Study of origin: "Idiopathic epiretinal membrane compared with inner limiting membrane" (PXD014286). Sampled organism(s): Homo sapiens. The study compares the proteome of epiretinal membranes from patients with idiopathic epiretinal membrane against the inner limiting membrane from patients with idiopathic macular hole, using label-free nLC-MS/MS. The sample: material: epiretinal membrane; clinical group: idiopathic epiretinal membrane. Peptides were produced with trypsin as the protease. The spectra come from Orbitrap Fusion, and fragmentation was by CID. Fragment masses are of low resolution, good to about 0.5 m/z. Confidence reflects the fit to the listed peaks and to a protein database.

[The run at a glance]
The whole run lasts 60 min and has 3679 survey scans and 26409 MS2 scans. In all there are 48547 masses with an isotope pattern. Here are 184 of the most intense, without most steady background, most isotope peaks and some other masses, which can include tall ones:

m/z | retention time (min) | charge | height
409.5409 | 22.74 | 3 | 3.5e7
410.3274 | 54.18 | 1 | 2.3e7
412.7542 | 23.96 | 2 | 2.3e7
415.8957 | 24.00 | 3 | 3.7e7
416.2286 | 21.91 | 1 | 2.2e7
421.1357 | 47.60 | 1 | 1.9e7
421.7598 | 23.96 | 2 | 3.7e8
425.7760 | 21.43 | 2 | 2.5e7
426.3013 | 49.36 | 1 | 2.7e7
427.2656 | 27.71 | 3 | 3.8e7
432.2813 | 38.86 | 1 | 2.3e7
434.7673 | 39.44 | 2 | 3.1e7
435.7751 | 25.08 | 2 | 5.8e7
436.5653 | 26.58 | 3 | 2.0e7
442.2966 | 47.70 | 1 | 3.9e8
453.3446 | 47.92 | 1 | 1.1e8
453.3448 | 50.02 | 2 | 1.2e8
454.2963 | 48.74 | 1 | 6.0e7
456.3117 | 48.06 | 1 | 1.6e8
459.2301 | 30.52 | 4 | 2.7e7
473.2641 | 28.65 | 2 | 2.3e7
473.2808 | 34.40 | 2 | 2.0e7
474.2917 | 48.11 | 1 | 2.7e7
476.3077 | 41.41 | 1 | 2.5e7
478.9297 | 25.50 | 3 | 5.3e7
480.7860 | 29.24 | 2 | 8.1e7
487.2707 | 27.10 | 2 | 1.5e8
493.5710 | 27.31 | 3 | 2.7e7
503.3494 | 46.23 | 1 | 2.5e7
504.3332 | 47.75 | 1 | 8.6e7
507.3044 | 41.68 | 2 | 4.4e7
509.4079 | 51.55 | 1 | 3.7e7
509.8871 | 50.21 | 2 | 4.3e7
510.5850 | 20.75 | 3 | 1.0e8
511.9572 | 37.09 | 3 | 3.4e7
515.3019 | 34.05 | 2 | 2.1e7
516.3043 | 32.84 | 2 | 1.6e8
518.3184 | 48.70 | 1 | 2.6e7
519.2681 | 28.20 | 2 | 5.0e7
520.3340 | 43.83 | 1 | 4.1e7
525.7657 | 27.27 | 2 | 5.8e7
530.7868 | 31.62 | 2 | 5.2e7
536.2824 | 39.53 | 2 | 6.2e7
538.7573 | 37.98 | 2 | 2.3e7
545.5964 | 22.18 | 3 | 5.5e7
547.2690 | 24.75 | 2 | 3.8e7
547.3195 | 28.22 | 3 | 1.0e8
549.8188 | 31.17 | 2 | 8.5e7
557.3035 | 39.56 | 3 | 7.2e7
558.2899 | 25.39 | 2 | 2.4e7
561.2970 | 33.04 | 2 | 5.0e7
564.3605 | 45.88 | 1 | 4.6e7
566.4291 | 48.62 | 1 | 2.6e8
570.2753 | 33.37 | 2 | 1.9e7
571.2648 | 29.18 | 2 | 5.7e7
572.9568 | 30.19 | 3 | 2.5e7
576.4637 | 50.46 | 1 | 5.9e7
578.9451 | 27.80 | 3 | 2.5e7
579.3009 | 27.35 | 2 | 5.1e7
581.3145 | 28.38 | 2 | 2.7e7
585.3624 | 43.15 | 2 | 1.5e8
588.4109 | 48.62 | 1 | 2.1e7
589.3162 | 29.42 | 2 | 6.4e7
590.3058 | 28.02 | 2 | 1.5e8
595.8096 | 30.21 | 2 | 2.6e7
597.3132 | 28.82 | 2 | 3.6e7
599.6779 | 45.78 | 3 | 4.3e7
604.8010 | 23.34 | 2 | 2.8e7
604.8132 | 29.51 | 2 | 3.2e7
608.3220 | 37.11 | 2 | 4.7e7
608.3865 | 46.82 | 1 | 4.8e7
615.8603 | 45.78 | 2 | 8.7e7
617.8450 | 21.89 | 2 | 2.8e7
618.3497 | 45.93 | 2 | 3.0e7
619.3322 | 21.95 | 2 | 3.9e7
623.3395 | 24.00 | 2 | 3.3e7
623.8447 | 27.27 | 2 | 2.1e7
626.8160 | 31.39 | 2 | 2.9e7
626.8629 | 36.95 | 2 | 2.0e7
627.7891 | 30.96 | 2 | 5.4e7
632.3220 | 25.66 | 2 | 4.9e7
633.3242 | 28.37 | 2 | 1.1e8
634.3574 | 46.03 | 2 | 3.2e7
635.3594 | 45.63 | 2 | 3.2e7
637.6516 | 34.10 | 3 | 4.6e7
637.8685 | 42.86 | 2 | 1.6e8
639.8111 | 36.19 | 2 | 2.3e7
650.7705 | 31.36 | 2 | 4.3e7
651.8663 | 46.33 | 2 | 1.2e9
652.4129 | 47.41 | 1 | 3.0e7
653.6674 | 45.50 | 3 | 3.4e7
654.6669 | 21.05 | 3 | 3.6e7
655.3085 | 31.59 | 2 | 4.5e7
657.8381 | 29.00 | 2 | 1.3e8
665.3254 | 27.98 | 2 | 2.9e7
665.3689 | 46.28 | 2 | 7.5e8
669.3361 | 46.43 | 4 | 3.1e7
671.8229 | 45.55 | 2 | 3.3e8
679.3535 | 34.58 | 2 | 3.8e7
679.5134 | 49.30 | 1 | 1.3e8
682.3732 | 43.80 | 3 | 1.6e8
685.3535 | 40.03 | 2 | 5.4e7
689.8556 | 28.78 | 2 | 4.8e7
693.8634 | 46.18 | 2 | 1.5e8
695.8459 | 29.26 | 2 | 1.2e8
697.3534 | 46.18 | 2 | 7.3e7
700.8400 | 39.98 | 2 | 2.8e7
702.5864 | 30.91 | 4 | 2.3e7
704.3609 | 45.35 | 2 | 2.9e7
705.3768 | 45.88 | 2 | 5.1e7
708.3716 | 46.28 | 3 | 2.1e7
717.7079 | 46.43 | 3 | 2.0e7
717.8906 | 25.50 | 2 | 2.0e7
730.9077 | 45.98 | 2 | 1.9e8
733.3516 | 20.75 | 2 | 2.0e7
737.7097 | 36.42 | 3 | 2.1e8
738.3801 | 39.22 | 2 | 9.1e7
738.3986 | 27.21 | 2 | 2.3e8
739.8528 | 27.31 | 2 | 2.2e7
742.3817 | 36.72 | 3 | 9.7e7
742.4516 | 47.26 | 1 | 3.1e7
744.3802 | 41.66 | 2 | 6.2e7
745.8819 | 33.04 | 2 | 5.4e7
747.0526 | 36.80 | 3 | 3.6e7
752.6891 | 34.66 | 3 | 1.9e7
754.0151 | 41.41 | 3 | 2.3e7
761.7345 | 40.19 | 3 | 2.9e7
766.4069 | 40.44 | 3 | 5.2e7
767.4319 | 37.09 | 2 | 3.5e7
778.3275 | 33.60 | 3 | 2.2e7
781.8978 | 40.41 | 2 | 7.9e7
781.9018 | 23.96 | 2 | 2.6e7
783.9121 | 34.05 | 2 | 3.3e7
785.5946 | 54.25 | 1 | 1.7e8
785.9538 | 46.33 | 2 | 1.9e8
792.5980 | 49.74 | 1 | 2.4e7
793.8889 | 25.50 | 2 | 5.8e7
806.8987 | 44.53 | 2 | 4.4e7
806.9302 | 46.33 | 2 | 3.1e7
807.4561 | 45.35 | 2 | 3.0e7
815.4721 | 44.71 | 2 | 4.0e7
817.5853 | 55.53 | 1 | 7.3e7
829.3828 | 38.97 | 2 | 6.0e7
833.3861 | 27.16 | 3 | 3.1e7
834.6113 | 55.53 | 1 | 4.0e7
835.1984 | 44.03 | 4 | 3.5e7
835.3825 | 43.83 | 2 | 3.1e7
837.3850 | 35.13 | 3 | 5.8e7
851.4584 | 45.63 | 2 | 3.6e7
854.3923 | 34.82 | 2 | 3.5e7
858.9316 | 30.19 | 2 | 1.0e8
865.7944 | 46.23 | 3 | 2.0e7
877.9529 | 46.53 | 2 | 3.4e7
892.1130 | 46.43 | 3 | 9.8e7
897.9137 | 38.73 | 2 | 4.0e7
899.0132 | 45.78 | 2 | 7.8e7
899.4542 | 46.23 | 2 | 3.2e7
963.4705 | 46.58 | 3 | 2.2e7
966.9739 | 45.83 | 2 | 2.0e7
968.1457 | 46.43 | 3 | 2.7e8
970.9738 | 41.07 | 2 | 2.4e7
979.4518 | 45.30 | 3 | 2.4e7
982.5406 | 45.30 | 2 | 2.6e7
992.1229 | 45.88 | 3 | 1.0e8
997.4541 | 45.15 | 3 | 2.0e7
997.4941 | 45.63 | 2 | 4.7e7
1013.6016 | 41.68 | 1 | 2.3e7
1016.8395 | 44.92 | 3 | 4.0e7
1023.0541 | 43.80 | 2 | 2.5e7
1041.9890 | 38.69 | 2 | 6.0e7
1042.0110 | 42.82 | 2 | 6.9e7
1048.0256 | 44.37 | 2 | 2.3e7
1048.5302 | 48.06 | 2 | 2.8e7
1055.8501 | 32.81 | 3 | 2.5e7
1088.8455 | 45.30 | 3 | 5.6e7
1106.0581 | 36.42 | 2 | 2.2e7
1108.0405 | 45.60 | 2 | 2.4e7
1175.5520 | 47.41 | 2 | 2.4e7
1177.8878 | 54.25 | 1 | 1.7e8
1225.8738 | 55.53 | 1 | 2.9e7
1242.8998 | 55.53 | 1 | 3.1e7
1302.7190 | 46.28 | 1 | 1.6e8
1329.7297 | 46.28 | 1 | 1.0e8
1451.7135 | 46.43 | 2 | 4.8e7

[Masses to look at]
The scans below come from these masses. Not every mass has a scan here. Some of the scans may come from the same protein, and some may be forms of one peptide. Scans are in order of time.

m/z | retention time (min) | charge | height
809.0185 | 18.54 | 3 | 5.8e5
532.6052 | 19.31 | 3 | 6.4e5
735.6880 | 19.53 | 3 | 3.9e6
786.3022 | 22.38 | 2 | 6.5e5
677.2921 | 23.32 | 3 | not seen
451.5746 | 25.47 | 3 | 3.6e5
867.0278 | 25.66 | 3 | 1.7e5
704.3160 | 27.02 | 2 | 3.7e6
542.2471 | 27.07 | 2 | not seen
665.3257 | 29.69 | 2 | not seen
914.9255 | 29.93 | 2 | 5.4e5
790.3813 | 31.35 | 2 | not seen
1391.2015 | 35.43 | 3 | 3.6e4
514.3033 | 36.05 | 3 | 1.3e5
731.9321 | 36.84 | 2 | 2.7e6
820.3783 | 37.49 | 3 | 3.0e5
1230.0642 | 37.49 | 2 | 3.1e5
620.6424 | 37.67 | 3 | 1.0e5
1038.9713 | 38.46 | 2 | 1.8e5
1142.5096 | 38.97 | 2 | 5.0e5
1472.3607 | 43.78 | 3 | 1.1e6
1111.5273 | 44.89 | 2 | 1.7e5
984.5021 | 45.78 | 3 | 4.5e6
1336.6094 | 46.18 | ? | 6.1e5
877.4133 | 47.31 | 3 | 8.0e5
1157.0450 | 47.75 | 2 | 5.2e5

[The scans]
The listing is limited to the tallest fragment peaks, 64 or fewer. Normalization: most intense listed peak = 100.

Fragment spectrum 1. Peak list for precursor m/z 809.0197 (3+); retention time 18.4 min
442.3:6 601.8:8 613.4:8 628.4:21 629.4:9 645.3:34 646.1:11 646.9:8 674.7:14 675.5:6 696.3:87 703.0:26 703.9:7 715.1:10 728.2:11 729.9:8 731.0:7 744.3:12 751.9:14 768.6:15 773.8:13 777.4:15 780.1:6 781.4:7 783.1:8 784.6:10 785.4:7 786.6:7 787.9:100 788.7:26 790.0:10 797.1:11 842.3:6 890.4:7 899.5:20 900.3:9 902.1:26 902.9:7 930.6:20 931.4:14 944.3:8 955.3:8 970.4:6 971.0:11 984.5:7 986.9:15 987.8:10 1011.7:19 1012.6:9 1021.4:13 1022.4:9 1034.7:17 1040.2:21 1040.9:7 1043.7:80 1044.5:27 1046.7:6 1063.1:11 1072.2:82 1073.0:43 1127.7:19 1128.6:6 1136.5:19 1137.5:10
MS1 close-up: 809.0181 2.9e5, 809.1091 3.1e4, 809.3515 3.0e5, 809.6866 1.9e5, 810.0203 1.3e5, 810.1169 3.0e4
Best hit: GPQGP[Oxidation]P[Oxidation]GP[Oxidation]P[Oxidation]GDDGM[Oxidation]RGEDGEIGPR - uncertain, 40%
Peak labels:
- y4+, 442.3
- y17+++, 601.8
- y6+, 628.4
- y6+ iso1, 629.4
- y12++, 645.3
- y20+++, 696.3
- y13++, 703.0
- b16-H2O++, 768.6
- b16++, 777.4
- b18-H2O++, 890.4
- b18++, 899.5
- y17++, 902.1
- y18++, 930.6
- y19++, 986.9
- b11+, 1021.4
- b11+ iso1, 1022.4
- y20++, 1043.7
- y21++, 1072.2
- b12+, 1136.5
- b12+ iso1, 1137.5

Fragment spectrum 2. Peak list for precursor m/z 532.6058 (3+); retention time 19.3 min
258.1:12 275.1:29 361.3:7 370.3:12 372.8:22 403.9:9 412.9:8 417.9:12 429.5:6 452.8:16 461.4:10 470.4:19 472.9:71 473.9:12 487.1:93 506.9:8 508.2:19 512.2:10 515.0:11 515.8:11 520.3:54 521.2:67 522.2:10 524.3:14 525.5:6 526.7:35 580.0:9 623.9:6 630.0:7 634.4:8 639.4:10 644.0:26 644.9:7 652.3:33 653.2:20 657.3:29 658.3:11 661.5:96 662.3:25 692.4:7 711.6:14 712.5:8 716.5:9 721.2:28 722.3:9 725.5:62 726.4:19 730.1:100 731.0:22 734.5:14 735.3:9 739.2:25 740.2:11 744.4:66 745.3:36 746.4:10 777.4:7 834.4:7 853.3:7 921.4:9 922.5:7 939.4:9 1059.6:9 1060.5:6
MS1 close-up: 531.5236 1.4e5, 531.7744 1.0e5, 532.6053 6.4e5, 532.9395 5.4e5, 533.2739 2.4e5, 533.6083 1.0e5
Best hit: HHYVDSISHPLYK - secure, 99%
Peak labels:
- b2+, 275.1
- b6-H2O++, 361.3
- b6++, 370.3
- y6++, 372.8
- b8-H2O++, 461.4
- b8++, 470.4
- y8++, 472.9
- y12+++, 487.1
- y4+, 520.3
- parent-H2O+++, 526.7
- y10++, 580.0
- b11++, 644.0
- b5+, 652.3
- y5+, 657.3
- y5+ iso1, 658.3
- y11++, 661.5
- b12-H2O++, 716.5
- b12++, 725.5
- y12++, 730.1
- b6+, 739.2
- b6+ iso1, 740.2
- y6+, 744.4
- y6+ iso1, 745.3
- b7-H2O+, 834.4
- b8-H2O+, 921.4
- b8+, 939.4
- y9+, 1059.6
- y9+ iso1, 1060.5

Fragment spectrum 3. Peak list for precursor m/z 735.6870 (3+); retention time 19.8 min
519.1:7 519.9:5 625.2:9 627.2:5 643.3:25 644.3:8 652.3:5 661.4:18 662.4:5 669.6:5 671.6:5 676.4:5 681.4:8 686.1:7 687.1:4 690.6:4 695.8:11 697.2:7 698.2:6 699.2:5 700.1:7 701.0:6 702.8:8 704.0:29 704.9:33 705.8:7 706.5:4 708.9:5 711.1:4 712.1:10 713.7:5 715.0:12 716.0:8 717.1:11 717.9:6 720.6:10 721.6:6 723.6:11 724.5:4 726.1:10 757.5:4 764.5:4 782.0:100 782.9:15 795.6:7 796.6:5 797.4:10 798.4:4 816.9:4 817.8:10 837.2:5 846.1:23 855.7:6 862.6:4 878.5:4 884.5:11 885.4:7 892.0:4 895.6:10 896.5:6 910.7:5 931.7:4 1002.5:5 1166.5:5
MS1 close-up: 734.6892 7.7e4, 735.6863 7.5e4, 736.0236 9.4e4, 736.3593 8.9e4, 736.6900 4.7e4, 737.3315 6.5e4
Best hit: GETGAVGAP[Oxidation]GAP[Oxidation]GPP[Oxidation]GSP[Oxidation]GPAGPTGK - outside chance, 30%
Peak labels:
- b8-H2O+, 625.2
- y7+, 627.2
- b8+, 643.3
- b8+ iso1, 644.3
- y15++ or b16++, 661.4
- b17-H2O++, 695.8
- b17++, 704.9
- y18++, 782.0
- y9+, 797.4
- y9+ iso1, 798.4
- y19++, 817.8
- y20++, 846.1
- y10+ or b11+, 884.5
- y21++, 895.6

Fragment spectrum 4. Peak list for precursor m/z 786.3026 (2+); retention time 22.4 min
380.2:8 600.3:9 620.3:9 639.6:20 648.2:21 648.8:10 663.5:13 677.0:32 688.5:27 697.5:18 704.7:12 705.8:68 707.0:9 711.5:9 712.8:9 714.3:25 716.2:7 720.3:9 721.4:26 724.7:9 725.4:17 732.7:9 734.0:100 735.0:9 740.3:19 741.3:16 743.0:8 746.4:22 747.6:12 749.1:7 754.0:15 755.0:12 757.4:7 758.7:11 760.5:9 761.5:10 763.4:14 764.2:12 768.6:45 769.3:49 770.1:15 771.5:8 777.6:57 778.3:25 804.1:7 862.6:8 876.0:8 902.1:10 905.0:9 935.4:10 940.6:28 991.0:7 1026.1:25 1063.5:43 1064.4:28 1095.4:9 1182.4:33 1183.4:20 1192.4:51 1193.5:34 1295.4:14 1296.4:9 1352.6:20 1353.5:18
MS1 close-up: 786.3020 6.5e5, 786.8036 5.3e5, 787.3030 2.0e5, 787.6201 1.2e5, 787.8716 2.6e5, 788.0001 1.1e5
Best hit: YILSC[Carbamidomethyl]HC[Carbamidomethyl]EEC[Carbamidomethyl]NS - secure, 99%
Peak labels:
- y3+, 380.2
- b10++, 677.0
- b11++, 734.0
- b6-NH3+, 757.4
- parent-H2O++, 777.6
- y7+, 935.4
- b8+, 1063.5
- b8+ iso1, 1064.4
- y8+, 1095.4
- y9+, 1182.4
- y9+ iso1, 1183.4
- b9+, 1192.4
- b9+ iso1, 1193.5
- y10+, 1295.4
- y10+ iso1, 1296.4
- b10+, 1352.6
- b10+ iso1, 1353.5

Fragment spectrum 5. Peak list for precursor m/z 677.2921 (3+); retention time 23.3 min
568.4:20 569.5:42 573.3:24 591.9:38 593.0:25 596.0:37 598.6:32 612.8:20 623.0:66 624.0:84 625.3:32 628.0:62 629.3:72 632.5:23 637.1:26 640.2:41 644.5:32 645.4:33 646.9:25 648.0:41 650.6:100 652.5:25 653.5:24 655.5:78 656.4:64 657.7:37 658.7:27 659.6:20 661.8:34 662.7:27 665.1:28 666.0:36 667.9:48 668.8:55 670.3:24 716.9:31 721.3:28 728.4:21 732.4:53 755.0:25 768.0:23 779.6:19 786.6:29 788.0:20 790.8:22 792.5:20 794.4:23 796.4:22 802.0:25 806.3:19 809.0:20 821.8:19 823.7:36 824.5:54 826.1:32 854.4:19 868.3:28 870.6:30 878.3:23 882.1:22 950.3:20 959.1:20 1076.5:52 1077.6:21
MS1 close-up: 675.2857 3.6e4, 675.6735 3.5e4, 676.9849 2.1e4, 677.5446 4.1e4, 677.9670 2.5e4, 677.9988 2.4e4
Best hit: [Gln->pyro-Glu]-QGSEHTYESC[Carbamidomethyl]GDGVPAPQK - probable, 90%
Peak labels:
- y12++, 623.0
- b12++, 667.9
- y14++, 755.0
- b15++ or y8-NH3+, 794.4
- y15++, 823.7
- y9+, 868.3
- b17++, 878.3

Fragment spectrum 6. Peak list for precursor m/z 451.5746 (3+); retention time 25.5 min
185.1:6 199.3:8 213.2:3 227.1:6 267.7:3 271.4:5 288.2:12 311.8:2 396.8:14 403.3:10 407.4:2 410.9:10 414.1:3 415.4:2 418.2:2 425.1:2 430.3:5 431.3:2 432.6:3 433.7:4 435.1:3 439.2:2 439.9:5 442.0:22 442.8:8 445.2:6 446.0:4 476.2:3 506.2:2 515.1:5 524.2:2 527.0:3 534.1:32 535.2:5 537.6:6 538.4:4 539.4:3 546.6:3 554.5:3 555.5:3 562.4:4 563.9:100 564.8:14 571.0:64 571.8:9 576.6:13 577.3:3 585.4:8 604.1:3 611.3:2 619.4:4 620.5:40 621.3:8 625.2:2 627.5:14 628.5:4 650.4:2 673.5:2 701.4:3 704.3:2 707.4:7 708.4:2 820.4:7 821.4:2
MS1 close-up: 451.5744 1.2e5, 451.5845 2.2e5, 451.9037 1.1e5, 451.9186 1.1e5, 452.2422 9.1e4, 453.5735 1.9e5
Best hit: LIDFSNSVKDSK - probable, 95%
Peak labels:
- y10++, 563.9
- y5+ or b5+, 576.6
- y11++, 620.5

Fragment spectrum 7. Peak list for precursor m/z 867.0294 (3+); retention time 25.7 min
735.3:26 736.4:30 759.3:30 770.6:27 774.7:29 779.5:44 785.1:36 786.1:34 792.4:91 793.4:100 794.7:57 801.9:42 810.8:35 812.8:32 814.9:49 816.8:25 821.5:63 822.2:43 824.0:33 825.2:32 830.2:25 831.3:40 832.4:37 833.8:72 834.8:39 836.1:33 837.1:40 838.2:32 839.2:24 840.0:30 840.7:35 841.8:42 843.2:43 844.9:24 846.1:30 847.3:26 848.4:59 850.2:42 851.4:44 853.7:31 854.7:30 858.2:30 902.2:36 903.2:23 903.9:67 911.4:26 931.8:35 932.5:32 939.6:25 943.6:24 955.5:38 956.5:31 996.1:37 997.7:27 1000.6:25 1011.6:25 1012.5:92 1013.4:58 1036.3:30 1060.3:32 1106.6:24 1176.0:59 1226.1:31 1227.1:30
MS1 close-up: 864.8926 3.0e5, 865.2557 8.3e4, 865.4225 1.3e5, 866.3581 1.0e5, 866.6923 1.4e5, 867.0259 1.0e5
Best hit: FREEEC[Carbamidomethyl]SC[Carbamidomethyl]VC[Carbamidomethyl]DIGYGGAQC[Carbamidomethyl]ATK with an M+2 precursor - probable, 85%
Peak labels:
- y7+, 735.3
- y8+, 792.4
- b12++, 793.4
- y15++, 830.2
- b6+, 851.4
- y9+, 955.5
- b17++, 996.1
- y10+, 1012.5
- y10+ iso1, 1013.4

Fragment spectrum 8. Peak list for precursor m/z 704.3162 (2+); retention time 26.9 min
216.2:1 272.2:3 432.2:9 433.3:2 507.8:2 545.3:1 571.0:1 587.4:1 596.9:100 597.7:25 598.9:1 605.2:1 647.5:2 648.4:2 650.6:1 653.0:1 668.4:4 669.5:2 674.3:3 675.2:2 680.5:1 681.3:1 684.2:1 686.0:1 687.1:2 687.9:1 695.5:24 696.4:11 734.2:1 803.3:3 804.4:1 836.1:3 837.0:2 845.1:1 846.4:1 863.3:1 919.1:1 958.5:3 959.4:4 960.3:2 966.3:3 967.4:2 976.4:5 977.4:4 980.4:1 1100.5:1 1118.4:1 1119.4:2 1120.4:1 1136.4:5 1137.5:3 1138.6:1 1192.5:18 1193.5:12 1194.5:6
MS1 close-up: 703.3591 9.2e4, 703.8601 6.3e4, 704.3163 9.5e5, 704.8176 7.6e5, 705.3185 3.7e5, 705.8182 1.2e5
Best hit: NTPEYEELC[Carbamidomethyl]PR - secure, 99%
Peak labels:
- y2+, 272.2
- y3+, 432.2
- y3+ iso1, 433.3
- y9++, 596.9
- y10++, 647.5
- y5+, 674.3
- y5+ iso1, 675.2
- parent-H2O++, 695.5
- y6+, 803.3
- y6+ iso1, 804.4
- b8-H2O+, 958.5
- b8-NH3+, 959.4
- b8-NH3+ iso1, 960.3
- y7+, 966.3
- y7+ iso1, 967.4
- b8+, 976.4
- b8+ iso1, 977.4
- b9-NH3+, 1119.4
- b9-NH3+ iso1, 1120.4
- b9+, 1136.4
- b9+ iso1, 1137.5
- y9+, 1192.5
- y9+ iso1, 1193.5

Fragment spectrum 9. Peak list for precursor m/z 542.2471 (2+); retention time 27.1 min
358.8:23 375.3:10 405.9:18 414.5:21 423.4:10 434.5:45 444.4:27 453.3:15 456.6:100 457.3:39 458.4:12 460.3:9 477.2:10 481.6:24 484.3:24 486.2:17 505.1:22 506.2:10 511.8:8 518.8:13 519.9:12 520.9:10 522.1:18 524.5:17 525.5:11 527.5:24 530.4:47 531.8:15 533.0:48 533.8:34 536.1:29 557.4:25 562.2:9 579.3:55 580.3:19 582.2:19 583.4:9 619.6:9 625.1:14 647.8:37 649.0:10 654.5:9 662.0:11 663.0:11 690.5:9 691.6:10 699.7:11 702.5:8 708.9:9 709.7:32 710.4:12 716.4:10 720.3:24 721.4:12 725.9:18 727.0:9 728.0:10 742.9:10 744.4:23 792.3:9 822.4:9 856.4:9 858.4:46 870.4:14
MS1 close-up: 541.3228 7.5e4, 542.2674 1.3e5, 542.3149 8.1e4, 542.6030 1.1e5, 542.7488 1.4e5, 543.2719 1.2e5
Best hit: SSSMADRSSR - probable, 85%
Peak labels:
- y4+, 505.1
- y4+ iso1, 506.2
- parent-H2O++, 533.0
- b6+, 579.3
- b6+ iso1, 580.3
- y7+ or b8+, 822.4

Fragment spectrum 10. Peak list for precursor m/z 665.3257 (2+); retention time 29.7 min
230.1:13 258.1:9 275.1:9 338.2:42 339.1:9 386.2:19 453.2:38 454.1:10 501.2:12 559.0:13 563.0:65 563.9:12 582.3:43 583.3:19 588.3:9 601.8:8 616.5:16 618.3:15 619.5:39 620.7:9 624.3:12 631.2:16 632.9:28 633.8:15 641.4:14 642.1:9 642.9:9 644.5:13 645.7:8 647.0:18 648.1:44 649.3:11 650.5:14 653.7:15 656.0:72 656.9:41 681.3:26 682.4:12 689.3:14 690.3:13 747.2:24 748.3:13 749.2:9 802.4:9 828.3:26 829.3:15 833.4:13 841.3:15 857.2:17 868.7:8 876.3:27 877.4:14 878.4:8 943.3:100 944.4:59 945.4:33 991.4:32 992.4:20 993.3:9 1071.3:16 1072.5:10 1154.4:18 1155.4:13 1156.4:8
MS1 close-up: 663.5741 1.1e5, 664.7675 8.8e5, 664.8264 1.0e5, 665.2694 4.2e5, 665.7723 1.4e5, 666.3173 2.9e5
Best hit: EQQDVGSPDKAR - probable, 95%
Peak labels:
- a2+, 230.1
- b2+, 258.1
- b3+, 386.2
- b4+, 501.2
- b5-H2O+, 582.3
- parent-H2O++, 656.0
- b8+, 841.3
- y9+, 944.4
- y9+ iso1, 945.4

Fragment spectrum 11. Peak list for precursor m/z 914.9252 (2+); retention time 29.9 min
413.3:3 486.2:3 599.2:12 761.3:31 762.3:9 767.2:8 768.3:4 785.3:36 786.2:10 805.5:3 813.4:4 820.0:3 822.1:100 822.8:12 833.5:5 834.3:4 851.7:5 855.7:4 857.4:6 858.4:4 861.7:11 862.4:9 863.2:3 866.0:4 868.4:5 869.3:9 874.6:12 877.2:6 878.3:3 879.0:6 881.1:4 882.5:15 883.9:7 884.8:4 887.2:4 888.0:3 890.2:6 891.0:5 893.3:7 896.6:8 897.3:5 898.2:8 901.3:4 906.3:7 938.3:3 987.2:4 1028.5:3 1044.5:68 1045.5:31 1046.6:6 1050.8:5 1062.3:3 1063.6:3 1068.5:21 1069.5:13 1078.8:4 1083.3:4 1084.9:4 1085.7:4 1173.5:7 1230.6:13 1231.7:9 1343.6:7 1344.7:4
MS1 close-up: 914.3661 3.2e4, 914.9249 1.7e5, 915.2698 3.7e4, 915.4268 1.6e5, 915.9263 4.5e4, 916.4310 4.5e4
Best hit: GEP[Oxidation]GELGEP[Oxidation]GLP[Oxidation]GEVGMR - outside chance, 35%
Peak labels:
- b5+, 486.2
- b6+, 599.2
- y7+, 761.3
- y7+ iso1, 762.3
- b8-H2O+, 767.2
- b8+, 785.3
- b8+ iso1, 786.2
- y16++, 822.1
- y8-NH3+, 857.4
- y8-NH3+ iso1, 858.4
- y8+, 874.6
- b9+, 898.2
- y10+, 1044.5
- y10+ iso1, 1045.5
- b11+, 1068.5
- b11+ iso1, 1069.5
- y11+, 1173.5
- y12+, 1230.6
- y12+ iso1, 1231.7
- y13+, 1343.6
- y13+ iso1, 1344.7

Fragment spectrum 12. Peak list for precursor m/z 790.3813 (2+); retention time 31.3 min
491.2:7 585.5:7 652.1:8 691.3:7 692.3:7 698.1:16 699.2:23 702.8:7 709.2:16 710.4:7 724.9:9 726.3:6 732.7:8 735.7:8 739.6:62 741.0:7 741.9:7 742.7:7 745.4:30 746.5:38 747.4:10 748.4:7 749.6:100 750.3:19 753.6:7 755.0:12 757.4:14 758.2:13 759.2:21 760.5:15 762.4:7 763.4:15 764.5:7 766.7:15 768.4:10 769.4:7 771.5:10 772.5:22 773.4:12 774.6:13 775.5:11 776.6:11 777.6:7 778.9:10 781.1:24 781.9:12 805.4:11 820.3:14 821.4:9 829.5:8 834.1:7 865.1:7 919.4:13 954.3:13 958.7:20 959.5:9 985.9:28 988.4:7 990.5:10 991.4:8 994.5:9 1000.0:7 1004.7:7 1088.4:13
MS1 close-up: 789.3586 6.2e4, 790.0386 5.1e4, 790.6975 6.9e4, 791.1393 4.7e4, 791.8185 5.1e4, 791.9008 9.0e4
Best hit: LEADM[Oxidation]ALAKEESEK - uncertain, 55%
Peak labels:
- y6+, 749.6
- b7+, 760.5
- y7+, 820.3
- y7+ iso1, 821.4
- y9+, 1004.7
- b10+, 1088.4

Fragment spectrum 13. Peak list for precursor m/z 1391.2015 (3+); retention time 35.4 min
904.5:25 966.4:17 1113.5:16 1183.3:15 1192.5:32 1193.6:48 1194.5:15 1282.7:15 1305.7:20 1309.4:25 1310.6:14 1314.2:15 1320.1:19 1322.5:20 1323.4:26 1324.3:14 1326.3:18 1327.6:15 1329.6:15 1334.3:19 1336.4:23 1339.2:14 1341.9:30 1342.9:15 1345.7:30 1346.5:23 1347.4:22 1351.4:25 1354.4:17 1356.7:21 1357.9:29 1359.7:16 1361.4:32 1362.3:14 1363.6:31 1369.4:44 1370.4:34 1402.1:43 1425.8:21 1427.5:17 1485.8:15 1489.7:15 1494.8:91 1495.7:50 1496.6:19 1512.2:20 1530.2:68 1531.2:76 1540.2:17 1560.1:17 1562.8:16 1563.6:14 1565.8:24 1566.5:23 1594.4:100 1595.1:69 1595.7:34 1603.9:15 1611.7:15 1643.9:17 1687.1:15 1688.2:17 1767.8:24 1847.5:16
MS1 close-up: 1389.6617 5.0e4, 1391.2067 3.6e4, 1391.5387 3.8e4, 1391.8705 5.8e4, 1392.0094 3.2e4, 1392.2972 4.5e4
Best hit: MDAC[Carbamidomethyl]C[Carbamidomethyl]C[Carbamidomethyl]SVGAAWGTEEC[Carbamidomethyl]EEC[Carbamidomethyl]PM[Oxidation]RNTPEYEELC[Carbamidomethyl]PR with an M+1 precursor - favoured, 80%
Peak labels:
- y14++, 904.5
- y7+, 966.4
- y17++, 1113.5
- b11+, 1183.3
- y9+, 1192.5
- y18++, 1193.6
- y20++, 1322.5
- b12+, 1369.4
- b12+ iso1, 1370.4
- y23++, 1494.8
- y24++, 1530.2
- y25++, 1565.8
- y26++, 1594.4
- y27++, 1643.9
- y28++, 1687.1
- y30++, 1847.5

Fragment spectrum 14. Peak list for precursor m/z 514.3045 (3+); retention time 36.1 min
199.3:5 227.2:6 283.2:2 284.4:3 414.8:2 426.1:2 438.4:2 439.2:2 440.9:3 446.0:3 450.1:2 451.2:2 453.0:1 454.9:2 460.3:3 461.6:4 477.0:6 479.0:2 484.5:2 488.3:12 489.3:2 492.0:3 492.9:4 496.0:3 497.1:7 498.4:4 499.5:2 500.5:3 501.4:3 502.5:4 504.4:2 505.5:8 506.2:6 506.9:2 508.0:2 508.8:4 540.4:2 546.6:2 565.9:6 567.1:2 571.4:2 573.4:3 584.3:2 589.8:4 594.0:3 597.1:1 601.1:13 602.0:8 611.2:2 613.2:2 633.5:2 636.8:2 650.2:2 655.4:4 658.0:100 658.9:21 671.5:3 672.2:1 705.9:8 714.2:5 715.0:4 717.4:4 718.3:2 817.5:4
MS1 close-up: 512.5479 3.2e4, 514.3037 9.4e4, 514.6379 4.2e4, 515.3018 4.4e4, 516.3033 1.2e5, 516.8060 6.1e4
Best hit: EPLIIAMQIFLPR - uncertain, 45%
Peak labels:
- y8++, 488.3
- y10++, 601.1
- y11++, 658.0

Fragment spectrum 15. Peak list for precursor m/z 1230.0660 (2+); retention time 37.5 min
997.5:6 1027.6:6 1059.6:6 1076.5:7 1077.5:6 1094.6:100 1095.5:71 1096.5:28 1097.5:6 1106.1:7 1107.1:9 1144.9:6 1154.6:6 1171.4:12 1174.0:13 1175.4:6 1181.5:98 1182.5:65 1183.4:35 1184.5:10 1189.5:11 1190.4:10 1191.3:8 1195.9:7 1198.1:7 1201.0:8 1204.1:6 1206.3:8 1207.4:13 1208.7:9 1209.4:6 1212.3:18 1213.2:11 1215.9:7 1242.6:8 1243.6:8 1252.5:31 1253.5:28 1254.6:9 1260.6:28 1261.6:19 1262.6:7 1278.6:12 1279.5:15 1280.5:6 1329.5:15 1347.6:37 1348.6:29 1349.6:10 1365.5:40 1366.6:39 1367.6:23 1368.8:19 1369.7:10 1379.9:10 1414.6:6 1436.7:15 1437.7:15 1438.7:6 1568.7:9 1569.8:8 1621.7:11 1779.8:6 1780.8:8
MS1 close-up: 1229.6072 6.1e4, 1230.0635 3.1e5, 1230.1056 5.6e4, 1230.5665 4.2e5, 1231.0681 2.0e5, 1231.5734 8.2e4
Best hit: FTSAGSEGTGQALASPGSC[Carbamidomethyl]LEEFR - probable, 90%
Peak labels:
- y8+, 997.5
- y9+, 1094.6
- y9+ iso1, 1095.5
- y22++, 1106.1
- y10+, 1181.5
- y10+ iso1, 1182.5
- b13-H2O+, 1189.5
- b13-H2O+ iso1, 1190.4
- b13+, 1207.4
- y11+, 1252.5
- y11+ iso1, 1253.5
- b14-H2O+, 1260.6
- b14+, 1278.6
- b15-H2O+, 1347.6
- b15-H2O+ iso1, 1348.6
- y12+, 1365.5
- y12+ iso1, 1366.6
- y13+, 1436.7
- y13+ iso1, 1437.7
- y15+, 1621.7
- y17+, 1779.8
- y17+ iso1, 1780.8

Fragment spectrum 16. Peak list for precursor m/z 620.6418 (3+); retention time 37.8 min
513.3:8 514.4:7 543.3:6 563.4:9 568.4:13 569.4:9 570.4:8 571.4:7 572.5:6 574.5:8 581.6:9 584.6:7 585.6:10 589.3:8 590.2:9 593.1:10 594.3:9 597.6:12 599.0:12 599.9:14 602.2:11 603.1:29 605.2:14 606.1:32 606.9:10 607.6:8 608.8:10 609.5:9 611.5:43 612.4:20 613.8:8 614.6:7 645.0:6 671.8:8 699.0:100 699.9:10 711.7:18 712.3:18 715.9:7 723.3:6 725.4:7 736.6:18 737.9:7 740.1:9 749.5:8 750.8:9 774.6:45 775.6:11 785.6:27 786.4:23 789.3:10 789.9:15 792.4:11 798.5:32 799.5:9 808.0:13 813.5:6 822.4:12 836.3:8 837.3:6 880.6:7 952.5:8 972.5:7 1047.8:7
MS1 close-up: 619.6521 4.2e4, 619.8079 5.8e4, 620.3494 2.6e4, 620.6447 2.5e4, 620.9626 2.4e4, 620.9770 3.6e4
Best hit: TYLNENGYAVSGKC[Carbamidomethyl]KR - favoured, 80%
Peak labels:
- y10++ or b10++, 563.4
- b11++, 606.9
- y11-H2O++, 611.5
- b13++, 699.0
- b7+, 792.4
- y14++, 798.5

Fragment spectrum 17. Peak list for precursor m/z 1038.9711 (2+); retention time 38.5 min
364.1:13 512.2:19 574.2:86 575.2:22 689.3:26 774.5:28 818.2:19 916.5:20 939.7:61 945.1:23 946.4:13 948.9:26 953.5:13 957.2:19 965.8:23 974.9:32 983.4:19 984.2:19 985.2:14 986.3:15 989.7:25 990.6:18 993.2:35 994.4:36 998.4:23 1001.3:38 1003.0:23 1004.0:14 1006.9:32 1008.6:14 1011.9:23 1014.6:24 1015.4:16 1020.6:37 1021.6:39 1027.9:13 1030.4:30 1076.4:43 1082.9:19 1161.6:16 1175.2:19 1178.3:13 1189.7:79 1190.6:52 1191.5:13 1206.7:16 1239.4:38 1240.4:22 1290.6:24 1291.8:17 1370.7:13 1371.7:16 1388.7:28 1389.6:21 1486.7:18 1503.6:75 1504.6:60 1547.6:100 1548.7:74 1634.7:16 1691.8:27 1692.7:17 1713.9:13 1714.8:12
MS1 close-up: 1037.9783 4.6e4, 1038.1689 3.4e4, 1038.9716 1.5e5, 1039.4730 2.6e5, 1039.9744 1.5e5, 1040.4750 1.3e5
Best hit: GAAWGSPC[Carbamidomethyl]TLC[Carbamidomethyl]QVDPIC[Carbamidomethyl]GK - secure, 99%
Peak labels:
- y3+, 364.1
- b6-H2O+, 512.2
- y5+, 574.2
- y5+ iso1, 575.2
- y6+, 689.3
- y13++, 774.5
- y8+, 916.5
- y16++, 939.7
- y17++, 974.9
- b10-H2O+, 983.4
- b10+, 1001.3
- y9+, 1076.4
- b11+, 1161.6
- y10+, 1189.7
- y10+ iso1, 1190.6
- y11+, 1290.6
- y11+ iso1, 1291.8
- b13+, 1388.7
- b13+ iso1, 1389.6
- b14-NH3+, 1486.7
- b14+, 1503.6
- b14+ iso1, 1504.6
- y13+, 1547.6
- y13+ iso1, 1548.7
- y14+, 1634.7
- y15+, 1691.8
- y15+ iso1, 1692.7
- b16+, 1713.9
- b16+ iso1, 1714.8

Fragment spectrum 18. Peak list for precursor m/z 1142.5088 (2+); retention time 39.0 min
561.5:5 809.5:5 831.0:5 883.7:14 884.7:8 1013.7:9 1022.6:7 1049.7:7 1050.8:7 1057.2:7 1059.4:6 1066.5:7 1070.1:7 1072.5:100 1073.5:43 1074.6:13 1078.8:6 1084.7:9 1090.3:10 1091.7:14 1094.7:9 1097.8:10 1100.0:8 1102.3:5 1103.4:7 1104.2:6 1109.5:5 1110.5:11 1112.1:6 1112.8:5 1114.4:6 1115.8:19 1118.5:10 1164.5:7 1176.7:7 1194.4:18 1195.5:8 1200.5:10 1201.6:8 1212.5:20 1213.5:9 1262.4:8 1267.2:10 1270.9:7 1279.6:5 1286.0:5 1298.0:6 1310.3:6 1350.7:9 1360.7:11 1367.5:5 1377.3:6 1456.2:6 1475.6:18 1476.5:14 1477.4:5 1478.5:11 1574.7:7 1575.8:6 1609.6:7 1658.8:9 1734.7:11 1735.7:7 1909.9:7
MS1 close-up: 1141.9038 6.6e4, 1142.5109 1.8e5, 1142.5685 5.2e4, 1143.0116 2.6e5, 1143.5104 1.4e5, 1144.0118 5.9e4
Best hit: EGYTVC[Carbamidomethyl]VDC[Carbamidomethyl]QPPAMN[Deamidated]SVSLR - probable, 85%
Peak labels:
- y5+, 561.5
- b7+, 809.5
- y18++, 1049.7
- b9-H2O+, 1066.5
- y10+, 1072.5
- y10+ iso1, 1073.5
- b10-H2O+, 1194.4
- y11+, 1200.5
- y11+ iso1, 1201.6
- b10+, 1212.5
- b10+ iso1, 1213.5
- y12+, 1360.7
- y13+, 1475.6
- y13+ iso1, 1476.5
- y14+, 1574.7
- y14+ iso1, 1575.8
- y15+, 1734.7
- y15+ iso1, 1735.7
- b17+, 1909.9

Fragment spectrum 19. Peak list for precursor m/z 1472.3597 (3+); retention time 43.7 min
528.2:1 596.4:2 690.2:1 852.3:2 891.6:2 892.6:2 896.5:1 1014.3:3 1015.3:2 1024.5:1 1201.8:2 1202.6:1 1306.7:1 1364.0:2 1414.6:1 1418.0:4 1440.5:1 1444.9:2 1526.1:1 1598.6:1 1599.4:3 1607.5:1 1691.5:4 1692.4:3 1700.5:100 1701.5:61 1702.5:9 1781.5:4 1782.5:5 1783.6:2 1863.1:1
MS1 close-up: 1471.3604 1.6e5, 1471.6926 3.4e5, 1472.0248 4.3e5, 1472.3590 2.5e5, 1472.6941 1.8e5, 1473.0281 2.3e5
Best hit: unassigned

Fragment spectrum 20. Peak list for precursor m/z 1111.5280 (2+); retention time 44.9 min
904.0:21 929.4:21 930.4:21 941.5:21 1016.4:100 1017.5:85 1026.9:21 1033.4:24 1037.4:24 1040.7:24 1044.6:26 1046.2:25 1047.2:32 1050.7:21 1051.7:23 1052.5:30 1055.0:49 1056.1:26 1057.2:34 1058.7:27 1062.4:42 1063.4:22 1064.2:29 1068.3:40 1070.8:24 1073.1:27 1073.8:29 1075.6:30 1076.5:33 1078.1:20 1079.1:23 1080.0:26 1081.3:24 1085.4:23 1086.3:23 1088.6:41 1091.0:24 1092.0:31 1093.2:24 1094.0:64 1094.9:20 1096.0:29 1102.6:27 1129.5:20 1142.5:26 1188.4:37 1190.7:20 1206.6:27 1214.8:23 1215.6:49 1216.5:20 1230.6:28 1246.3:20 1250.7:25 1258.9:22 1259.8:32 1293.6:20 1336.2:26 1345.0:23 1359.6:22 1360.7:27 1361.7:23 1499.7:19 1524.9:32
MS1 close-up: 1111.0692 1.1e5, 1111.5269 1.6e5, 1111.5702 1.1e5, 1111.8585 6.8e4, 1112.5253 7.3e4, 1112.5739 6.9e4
Best hit: TDLEIQYETLSEEM[Oxidation]TYLK - probable, 90%
Peak labels:
- y7+, 929.4
- y8+, 1016.4
- b9-H2O+, 1075.6
- parent-H2O++, 1102.6
- y9+, 1129.5
- b10+, 1206.6
- y10+, 1230.6
- b11+, 1293.6
- y11+, 1359.6

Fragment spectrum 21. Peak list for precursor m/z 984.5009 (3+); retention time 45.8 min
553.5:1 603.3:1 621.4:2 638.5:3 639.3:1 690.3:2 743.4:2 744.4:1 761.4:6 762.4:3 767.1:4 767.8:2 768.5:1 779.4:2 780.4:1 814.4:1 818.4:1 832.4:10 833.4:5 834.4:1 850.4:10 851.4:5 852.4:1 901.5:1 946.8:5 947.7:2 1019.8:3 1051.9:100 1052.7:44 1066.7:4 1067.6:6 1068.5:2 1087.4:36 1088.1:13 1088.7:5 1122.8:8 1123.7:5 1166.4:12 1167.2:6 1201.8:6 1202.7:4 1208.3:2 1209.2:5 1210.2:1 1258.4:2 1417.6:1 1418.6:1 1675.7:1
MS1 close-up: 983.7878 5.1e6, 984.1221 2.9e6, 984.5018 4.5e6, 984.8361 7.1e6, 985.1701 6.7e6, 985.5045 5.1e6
Best hit: SYWLASAAPLPMM[Oxidation]PLSEEAIRPYVSR - uncertain, 55%; or SYWLASAAPLPM[Oxidation]MPLSEEAIRPYVSR - outside chance, 35%
The doubt is over which residue is modified.
Peak labels, assuming the first:
- b6-H2O+, 690.3
- b7-H2O+, 761.4
- b7-H2O+ iso1, 762.4
- b14++, 767.1
- b7+, 779.4
- b7+ iso1, 780.4
- y14++ or b8-H2O+, 832.4
- b8+, 850.4
- b8+ iso1, 851.4
- y16++, 946.8
- y18++, 1051.9
- y19++, 1087.4
- b20++, 1088.1
- y20++, 1122.8
- y21++ or b21++, 1166.4

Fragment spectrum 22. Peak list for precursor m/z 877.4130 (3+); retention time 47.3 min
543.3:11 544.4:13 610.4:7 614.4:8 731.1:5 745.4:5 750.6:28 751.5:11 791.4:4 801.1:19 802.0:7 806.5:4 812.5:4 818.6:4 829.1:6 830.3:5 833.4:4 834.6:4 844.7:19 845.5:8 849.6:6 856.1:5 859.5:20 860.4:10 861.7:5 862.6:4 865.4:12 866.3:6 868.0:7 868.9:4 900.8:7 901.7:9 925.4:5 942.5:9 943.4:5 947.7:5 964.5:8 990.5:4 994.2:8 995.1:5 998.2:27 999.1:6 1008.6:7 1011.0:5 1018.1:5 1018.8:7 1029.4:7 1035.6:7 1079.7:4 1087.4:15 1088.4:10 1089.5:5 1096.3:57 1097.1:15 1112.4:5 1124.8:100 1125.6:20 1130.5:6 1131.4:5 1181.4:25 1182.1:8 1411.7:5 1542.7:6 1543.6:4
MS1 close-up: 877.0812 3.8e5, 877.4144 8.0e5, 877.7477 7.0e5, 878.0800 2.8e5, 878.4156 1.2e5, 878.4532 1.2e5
Best hit: NDYSYWLSTPALMPMNMAPITGR with an M+1 precursor - favoured, 75%; or NDYSYWLSTPALMPMN[Deamidated]MAPITGR - outside chance, 5%
The 1 Da shift has two readings: isotope or deamidation.
Peak labels, assuming the first:
- y5+, 543.3
- y10++, 544.4
- y6+, 614.4
- y7+, 745.4
- y14++, 750.6
- y15++, 801.1
- y16++, 844.7
- y8+, 859.5
- y8+ iso1, 860.4
- b7-NH3+, 925.4
- b7+, 942.5
- b7+ iso1, 943.4
- y9+, 990.5
- y18++, 994.2
- b17++, 1008.6
- b8+, 1029.4
- y10+, 1087.4
- y10+ iso1, 1088.4
- b9+, 1130.5
- b9+ iso1, 1131.4
- b12+, 1411.7
- b13+, 1542.7
- b13+ iso1, 1543.6

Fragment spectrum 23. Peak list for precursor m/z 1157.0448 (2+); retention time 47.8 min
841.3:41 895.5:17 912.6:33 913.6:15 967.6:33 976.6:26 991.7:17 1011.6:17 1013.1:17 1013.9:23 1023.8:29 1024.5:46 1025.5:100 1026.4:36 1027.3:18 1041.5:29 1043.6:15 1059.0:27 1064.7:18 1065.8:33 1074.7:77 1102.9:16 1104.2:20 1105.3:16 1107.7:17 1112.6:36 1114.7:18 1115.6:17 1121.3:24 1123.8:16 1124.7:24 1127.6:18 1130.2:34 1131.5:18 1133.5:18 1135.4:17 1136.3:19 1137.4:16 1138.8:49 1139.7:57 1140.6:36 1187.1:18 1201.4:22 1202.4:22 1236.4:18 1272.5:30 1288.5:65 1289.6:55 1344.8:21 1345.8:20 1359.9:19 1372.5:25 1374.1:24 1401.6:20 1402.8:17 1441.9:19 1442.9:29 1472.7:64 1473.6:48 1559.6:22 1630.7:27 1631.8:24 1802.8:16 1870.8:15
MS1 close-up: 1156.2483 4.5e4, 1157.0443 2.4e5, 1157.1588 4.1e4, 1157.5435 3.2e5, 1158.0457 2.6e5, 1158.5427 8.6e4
Best hit: LPSNVDQSALSC[Carbamidomethyl]SLSADGMLTF - probable, 90%
Peak labels:
- y8+ or b8+, 841.3
- b9+, 912.6
- b9+ iso1, 913.6
- b10+, 1025.5
- b10+ iso1, 1026.4
- y10+, 1041.5
- b11+, 1112.6
- y11+, 1201.4
- b12+, 1272.5
- y12+, 1288.5
- y12+ iso1, 1289.6
- y13+, 1401.6
- y13+ iso1, 1402.8
- y14+, 1472.7
- y14+ iso1, 1473.6
- y15+, 1559.6
- b16+, 1630.7
- b16+ iso1, 1631.8
- y17+ or b18+, 1802.8

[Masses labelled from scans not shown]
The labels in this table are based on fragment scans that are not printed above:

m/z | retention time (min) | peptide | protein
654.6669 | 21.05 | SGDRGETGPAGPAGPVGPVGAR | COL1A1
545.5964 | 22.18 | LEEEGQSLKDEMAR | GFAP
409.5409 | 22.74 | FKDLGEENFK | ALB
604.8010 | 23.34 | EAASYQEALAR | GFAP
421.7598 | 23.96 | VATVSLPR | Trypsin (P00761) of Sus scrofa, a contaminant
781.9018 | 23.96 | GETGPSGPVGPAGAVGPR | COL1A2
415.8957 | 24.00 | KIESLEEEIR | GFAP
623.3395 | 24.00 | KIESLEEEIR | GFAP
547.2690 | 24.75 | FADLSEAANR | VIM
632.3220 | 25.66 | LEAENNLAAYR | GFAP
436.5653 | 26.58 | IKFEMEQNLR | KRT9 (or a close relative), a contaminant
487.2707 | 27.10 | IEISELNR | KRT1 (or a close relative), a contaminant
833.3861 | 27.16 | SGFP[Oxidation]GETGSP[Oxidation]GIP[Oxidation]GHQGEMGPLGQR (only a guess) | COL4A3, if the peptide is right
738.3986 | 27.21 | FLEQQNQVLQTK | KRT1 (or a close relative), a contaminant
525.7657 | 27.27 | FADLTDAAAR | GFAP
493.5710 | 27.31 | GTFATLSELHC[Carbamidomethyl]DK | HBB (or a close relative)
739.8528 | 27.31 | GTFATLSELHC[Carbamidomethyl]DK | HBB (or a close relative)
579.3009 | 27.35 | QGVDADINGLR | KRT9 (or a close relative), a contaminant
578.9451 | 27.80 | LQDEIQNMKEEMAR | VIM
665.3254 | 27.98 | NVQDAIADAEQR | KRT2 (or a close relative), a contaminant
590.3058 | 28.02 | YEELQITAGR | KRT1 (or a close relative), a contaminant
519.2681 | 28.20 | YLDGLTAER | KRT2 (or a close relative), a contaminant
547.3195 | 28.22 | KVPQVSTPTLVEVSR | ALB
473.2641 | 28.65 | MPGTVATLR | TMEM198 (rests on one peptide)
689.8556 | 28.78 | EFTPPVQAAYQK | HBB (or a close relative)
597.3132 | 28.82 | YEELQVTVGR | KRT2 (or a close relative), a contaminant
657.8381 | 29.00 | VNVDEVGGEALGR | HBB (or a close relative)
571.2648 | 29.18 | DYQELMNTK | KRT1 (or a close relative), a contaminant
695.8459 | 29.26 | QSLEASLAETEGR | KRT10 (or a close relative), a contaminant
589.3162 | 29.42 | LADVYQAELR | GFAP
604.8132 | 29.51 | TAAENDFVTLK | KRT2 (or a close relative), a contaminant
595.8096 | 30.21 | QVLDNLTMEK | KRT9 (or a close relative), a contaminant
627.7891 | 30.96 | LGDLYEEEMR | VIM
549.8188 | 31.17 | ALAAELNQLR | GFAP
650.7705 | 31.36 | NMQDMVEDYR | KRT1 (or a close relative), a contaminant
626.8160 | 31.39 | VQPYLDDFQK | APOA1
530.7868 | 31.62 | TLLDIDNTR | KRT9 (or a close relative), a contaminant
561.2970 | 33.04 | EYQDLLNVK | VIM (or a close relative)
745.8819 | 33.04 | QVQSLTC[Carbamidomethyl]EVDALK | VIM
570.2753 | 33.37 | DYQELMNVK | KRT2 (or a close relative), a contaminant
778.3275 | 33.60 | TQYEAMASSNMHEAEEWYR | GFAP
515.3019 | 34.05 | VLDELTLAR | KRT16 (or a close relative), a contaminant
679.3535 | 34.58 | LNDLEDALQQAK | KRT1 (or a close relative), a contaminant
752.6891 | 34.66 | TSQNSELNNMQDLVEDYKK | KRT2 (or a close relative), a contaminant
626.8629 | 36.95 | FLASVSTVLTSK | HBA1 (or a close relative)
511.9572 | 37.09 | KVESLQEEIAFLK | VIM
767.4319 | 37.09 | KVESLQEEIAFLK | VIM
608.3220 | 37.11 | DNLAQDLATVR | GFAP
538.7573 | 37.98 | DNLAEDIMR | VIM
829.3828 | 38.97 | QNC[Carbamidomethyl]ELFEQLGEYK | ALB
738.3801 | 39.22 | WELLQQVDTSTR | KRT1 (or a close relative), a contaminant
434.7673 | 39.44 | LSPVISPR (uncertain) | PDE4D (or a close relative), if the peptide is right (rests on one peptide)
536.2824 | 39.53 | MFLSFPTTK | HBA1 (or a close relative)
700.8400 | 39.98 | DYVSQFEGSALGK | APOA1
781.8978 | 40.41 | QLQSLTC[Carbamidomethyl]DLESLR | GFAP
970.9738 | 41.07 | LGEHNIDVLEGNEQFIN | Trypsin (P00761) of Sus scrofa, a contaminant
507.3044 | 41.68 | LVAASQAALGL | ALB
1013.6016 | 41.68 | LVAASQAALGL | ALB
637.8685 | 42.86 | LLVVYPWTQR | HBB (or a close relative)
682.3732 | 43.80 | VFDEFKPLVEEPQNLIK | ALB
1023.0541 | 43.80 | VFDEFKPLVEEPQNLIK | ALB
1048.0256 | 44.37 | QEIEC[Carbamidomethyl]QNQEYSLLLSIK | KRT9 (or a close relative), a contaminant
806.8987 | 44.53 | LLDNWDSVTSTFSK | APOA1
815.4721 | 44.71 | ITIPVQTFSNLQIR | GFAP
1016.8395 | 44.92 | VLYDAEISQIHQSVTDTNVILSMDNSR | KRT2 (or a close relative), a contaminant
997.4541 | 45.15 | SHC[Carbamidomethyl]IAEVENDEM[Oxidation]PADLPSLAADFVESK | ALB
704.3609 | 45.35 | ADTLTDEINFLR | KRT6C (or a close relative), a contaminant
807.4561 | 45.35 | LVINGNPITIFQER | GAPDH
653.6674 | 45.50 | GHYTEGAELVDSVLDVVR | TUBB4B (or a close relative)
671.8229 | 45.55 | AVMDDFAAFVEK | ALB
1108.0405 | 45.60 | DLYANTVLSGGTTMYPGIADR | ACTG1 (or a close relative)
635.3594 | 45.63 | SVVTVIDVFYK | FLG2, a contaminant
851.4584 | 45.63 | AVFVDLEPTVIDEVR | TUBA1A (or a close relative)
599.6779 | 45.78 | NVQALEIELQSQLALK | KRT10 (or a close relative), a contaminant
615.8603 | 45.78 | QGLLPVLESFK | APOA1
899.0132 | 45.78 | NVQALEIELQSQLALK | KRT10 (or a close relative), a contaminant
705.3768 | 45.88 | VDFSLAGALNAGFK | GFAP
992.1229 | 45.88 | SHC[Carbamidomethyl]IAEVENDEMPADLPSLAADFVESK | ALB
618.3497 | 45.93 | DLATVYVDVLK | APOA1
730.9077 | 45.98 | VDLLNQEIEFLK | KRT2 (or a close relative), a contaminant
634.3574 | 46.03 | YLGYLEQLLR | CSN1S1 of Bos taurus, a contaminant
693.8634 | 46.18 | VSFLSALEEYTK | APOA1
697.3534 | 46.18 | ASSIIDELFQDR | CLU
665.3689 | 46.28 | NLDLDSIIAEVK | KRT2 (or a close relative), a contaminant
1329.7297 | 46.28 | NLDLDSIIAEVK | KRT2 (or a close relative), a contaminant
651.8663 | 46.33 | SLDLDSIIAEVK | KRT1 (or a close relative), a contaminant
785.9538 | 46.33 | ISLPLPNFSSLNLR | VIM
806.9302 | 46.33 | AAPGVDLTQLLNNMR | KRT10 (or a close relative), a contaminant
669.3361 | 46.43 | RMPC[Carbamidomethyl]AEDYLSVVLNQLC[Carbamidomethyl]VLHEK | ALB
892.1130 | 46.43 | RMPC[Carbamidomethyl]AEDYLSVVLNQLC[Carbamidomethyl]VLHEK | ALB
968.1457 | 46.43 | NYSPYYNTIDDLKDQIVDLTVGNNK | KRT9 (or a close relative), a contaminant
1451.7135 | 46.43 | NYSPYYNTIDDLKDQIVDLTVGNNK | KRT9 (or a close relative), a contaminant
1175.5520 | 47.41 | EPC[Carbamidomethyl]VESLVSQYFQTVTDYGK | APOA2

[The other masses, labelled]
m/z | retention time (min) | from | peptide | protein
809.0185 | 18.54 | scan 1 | GPQGP[Oxidation]P[Oxidation]GP[Oxidation]P[Oxidation]GDDGM[Oxidation]RGEDGEIGPR (only a guess) | COL11A1, if the peptide is right
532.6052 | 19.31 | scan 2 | HHYVDSISHPLYK | NDP
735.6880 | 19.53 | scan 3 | GETGAVGAP[Oxidation]GAP[Oxidation]GPP[Oxidation]GSP[Oxidation]GPAGPTGK (only a guess) | COL2A1, if the peptide is right
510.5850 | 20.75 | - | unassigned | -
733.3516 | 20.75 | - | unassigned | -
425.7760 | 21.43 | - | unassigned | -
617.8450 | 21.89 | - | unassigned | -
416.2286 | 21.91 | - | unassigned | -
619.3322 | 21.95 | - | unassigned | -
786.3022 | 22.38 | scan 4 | YILSC[Carbamidomethyl]HC[Carbamidomethyl]EEC[Carbamidomethyl]NS | NDP
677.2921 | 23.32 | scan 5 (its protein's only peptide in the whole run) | [Gln->pyro-Glu]-QGSEHTYESC[Carbamidomethyl]GDGVPAPQK | USP36 (rests on one peptide)
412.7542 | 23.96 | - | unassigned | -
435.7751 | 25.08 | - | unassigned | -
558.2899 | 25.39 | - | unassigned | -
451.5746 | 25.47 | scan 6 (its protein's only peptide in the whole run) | LIDFSNSVKDSK | PLS3 (rests on one peptide)
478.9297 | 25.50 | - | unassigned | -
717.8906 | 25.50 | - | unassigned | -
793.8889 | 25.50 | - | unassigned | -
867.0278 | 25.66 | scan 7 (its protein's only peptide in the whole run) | FREEEC[Carbamidomethyl]SC[Carbamidomethyl]VC[Carbamidomethyl]DIGYGGAQC[Carbamidomethyl]ATK with an M+2 precursor | CLEC18A (or a close relative) (rests on one peptide)
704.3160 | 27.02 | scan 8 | NTPEYEELC[Carbamidomethyl]PR | FBN1
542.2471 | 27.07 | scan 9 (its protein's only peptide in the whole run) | SSSMADRSSR | BAG2 (rests on one peptide)
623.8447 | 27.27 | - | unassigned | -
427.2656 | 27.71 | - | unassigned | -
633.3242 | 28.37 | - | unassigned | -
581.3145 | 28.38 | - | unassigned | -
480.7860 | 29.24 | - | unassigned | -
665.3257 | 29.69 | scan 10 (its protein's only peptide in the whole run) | EQQDVGSPDKAR | WNK2 (rests on one peptide)
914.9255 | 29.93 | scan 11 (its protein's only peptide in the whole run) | GEP[Oxidation]GELGEP[Oxidation]GLP[Oxidation]GEVGMR (only a guess) | COL22A1, if the peptide is right (rests on one peptide)
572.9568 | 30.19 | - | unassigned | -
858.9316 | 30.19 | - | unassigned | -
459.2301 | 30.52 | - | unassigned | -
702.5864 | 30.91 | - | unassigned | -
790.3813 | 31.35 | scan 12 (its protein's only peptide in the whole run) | LEADM[Oxidation]ALAKEESEK (uncertain) | CEP131, if the peptide is right (rests on one peptide)
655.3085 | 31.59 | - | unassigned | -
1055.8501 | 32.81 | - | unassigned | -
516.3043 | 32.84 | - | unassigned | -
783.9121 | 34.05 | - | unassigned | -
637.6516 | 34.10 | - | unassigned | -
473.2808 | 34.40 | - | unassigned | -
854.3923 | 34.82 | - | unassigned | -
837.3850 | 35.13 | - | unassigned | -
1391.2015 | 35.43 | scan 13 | MDAC[Carbamidomethyl]C[Carbamidomethyl]C[Carbamidomethyl]SVGAAWGTEEC[Carbamidomethyl]EEC[Carbamidomethyl]PM[Oxidation]RNTPEYEELC[Carbamidomethyl]PR with an M+1 precursor (uncertain) | FBN1, if the peptide is right
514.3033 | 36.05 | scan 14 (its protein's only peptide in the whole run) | EPLIIAMQIFLPR (only a guess) | IPO8, if the peptide is right (rests on one peptide)
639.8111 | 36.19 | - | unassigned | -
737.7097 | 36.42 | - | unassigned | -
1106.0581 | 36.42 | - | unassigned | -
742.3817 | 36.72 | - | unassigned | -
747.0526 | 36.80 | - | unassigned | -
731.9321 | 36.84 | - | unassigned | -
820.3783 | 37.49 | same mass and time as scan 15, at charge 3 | FTSAGSEGTGQALASPGSC[Carbamidomethyl]LEEFR | COL4A3
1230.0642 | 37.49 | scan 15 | FTSAGSEGTGQALASPGSC[Carbamidomethyl]LEEFR | COL4A3
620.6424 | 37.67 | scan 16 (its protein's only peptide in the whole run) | TYLNENGYAVSGKC[Carbamidomethyl]KR (uncertain) | SLCO5A1, if the peptide is right (rests on one peptide)
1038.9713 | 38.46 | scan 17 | GAAWGSPC[Carbamidomethyl]TLC[Carbamidomethyl]QVDPIC[Carbamidomethyl]GK | FBN1
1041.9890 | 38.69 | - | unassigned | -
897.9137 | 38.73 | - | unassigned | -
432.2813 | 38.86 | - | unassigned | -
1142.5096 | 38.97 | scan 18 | EGYTVC[Carbamidomethyl]VDC[Carbamidomethyl]QPPAMN[Deamidated]SVSLR | SBSPON
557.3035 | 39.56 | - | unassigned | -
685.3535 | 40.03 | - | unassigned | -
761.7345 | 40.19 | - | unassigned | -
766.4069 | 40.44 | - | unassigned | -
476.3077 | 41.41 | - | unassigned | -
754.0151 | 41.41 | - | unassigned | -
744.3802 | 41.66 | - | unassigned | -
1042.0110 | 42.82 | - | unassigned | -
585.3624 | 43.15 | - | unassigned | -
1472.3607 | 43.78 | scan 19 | unassigned | -
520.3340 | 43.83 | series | likely an ethoxylated polymer, one of a series with steps of C2H4O | -
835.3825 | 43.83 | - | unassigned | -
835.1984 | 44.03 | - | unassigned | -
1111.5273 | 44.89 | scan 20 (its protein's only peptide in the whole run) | TDLEIQYETLSEEM[Oxidation]TYLK | KRT25 (or a close relative), a contaminant (rests on one peptide)
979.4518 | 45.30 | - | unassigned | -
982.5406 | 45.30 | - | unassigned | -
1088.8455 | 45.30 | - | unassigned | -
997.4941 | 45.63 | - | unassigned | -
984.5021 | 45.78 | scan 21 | SYWLASAAPLPMM[Oxidation]PLSEEAIRPYVSR (site uncertain) | COL4A4
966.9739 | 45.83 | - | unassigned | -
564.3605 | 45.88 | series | likely an ethoxylated polymer, one of a series with steps of C2H4O | -
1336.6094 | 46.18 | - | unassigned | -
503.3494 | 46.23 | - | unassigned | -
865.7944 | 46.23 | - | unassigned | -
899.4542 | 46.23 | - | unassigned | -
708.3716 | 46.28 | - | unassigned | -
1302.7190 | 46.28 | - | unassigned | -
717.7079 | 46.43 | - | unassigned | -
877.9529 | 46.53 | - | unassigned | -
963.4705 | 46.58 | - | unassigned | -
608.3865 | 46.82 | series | likely an ethoxylated polymer, one of a series with steps of C2H4O | -
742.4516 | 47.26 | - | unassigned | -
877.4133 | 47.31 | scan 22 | NDYSYWLSTPALMPMNMAPITGR with an M+1 precursor (uncertain) | COL4A3, if the peptide is right
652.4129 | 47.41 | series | likely an ethoxylated polymer, one of a series with steps of C2H4O | -
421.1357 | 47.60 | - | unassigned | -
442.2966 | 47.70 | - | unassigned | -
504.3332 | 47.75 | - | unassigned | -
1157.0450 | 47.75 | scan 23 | LPSNVDQSALSC[Carbamidomethyl]SLSADGMLTF | CRYAA
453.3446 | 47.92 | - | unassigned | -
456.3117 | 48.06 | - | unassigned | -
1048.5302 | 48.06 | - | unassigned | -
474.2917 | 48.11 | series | likely an ethoxylated polymer, one of a series with steps of C2H4O | -
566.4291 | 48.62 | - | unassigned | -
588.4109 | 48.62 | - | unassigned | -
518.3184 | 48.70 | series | likely an ethoxylated polymer, one of a series with steps of C2H4O | -
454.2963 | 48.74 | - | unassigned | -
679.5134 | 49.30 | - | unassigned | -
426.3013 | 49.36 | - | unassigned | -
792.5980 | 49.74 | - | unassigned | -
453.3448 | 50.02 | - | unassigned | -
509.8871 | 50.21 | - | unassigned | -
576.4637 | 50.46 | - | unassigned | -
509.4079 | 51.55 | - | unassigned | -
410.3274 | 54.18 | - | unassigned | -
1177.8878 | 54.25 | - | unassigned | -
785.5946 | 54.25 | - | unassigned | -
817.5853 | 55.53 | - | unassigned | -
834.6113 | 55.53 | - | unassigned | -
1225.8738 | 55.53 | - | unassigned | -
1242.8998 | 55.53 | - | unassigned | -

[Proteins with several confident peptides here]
- Scans 2 and 4: 2 peptides of Norrin (NDP, Q00604). These scans cover residues 42-54 and 122-133 of its 133 residues.
- Scans 8 and 17: 2 peptides of Fibrillin-1 (FBN1, P35555). These scans cover residues 880-898 and 1000-1010 of its 2871 residues. Scan 13 may belong here too.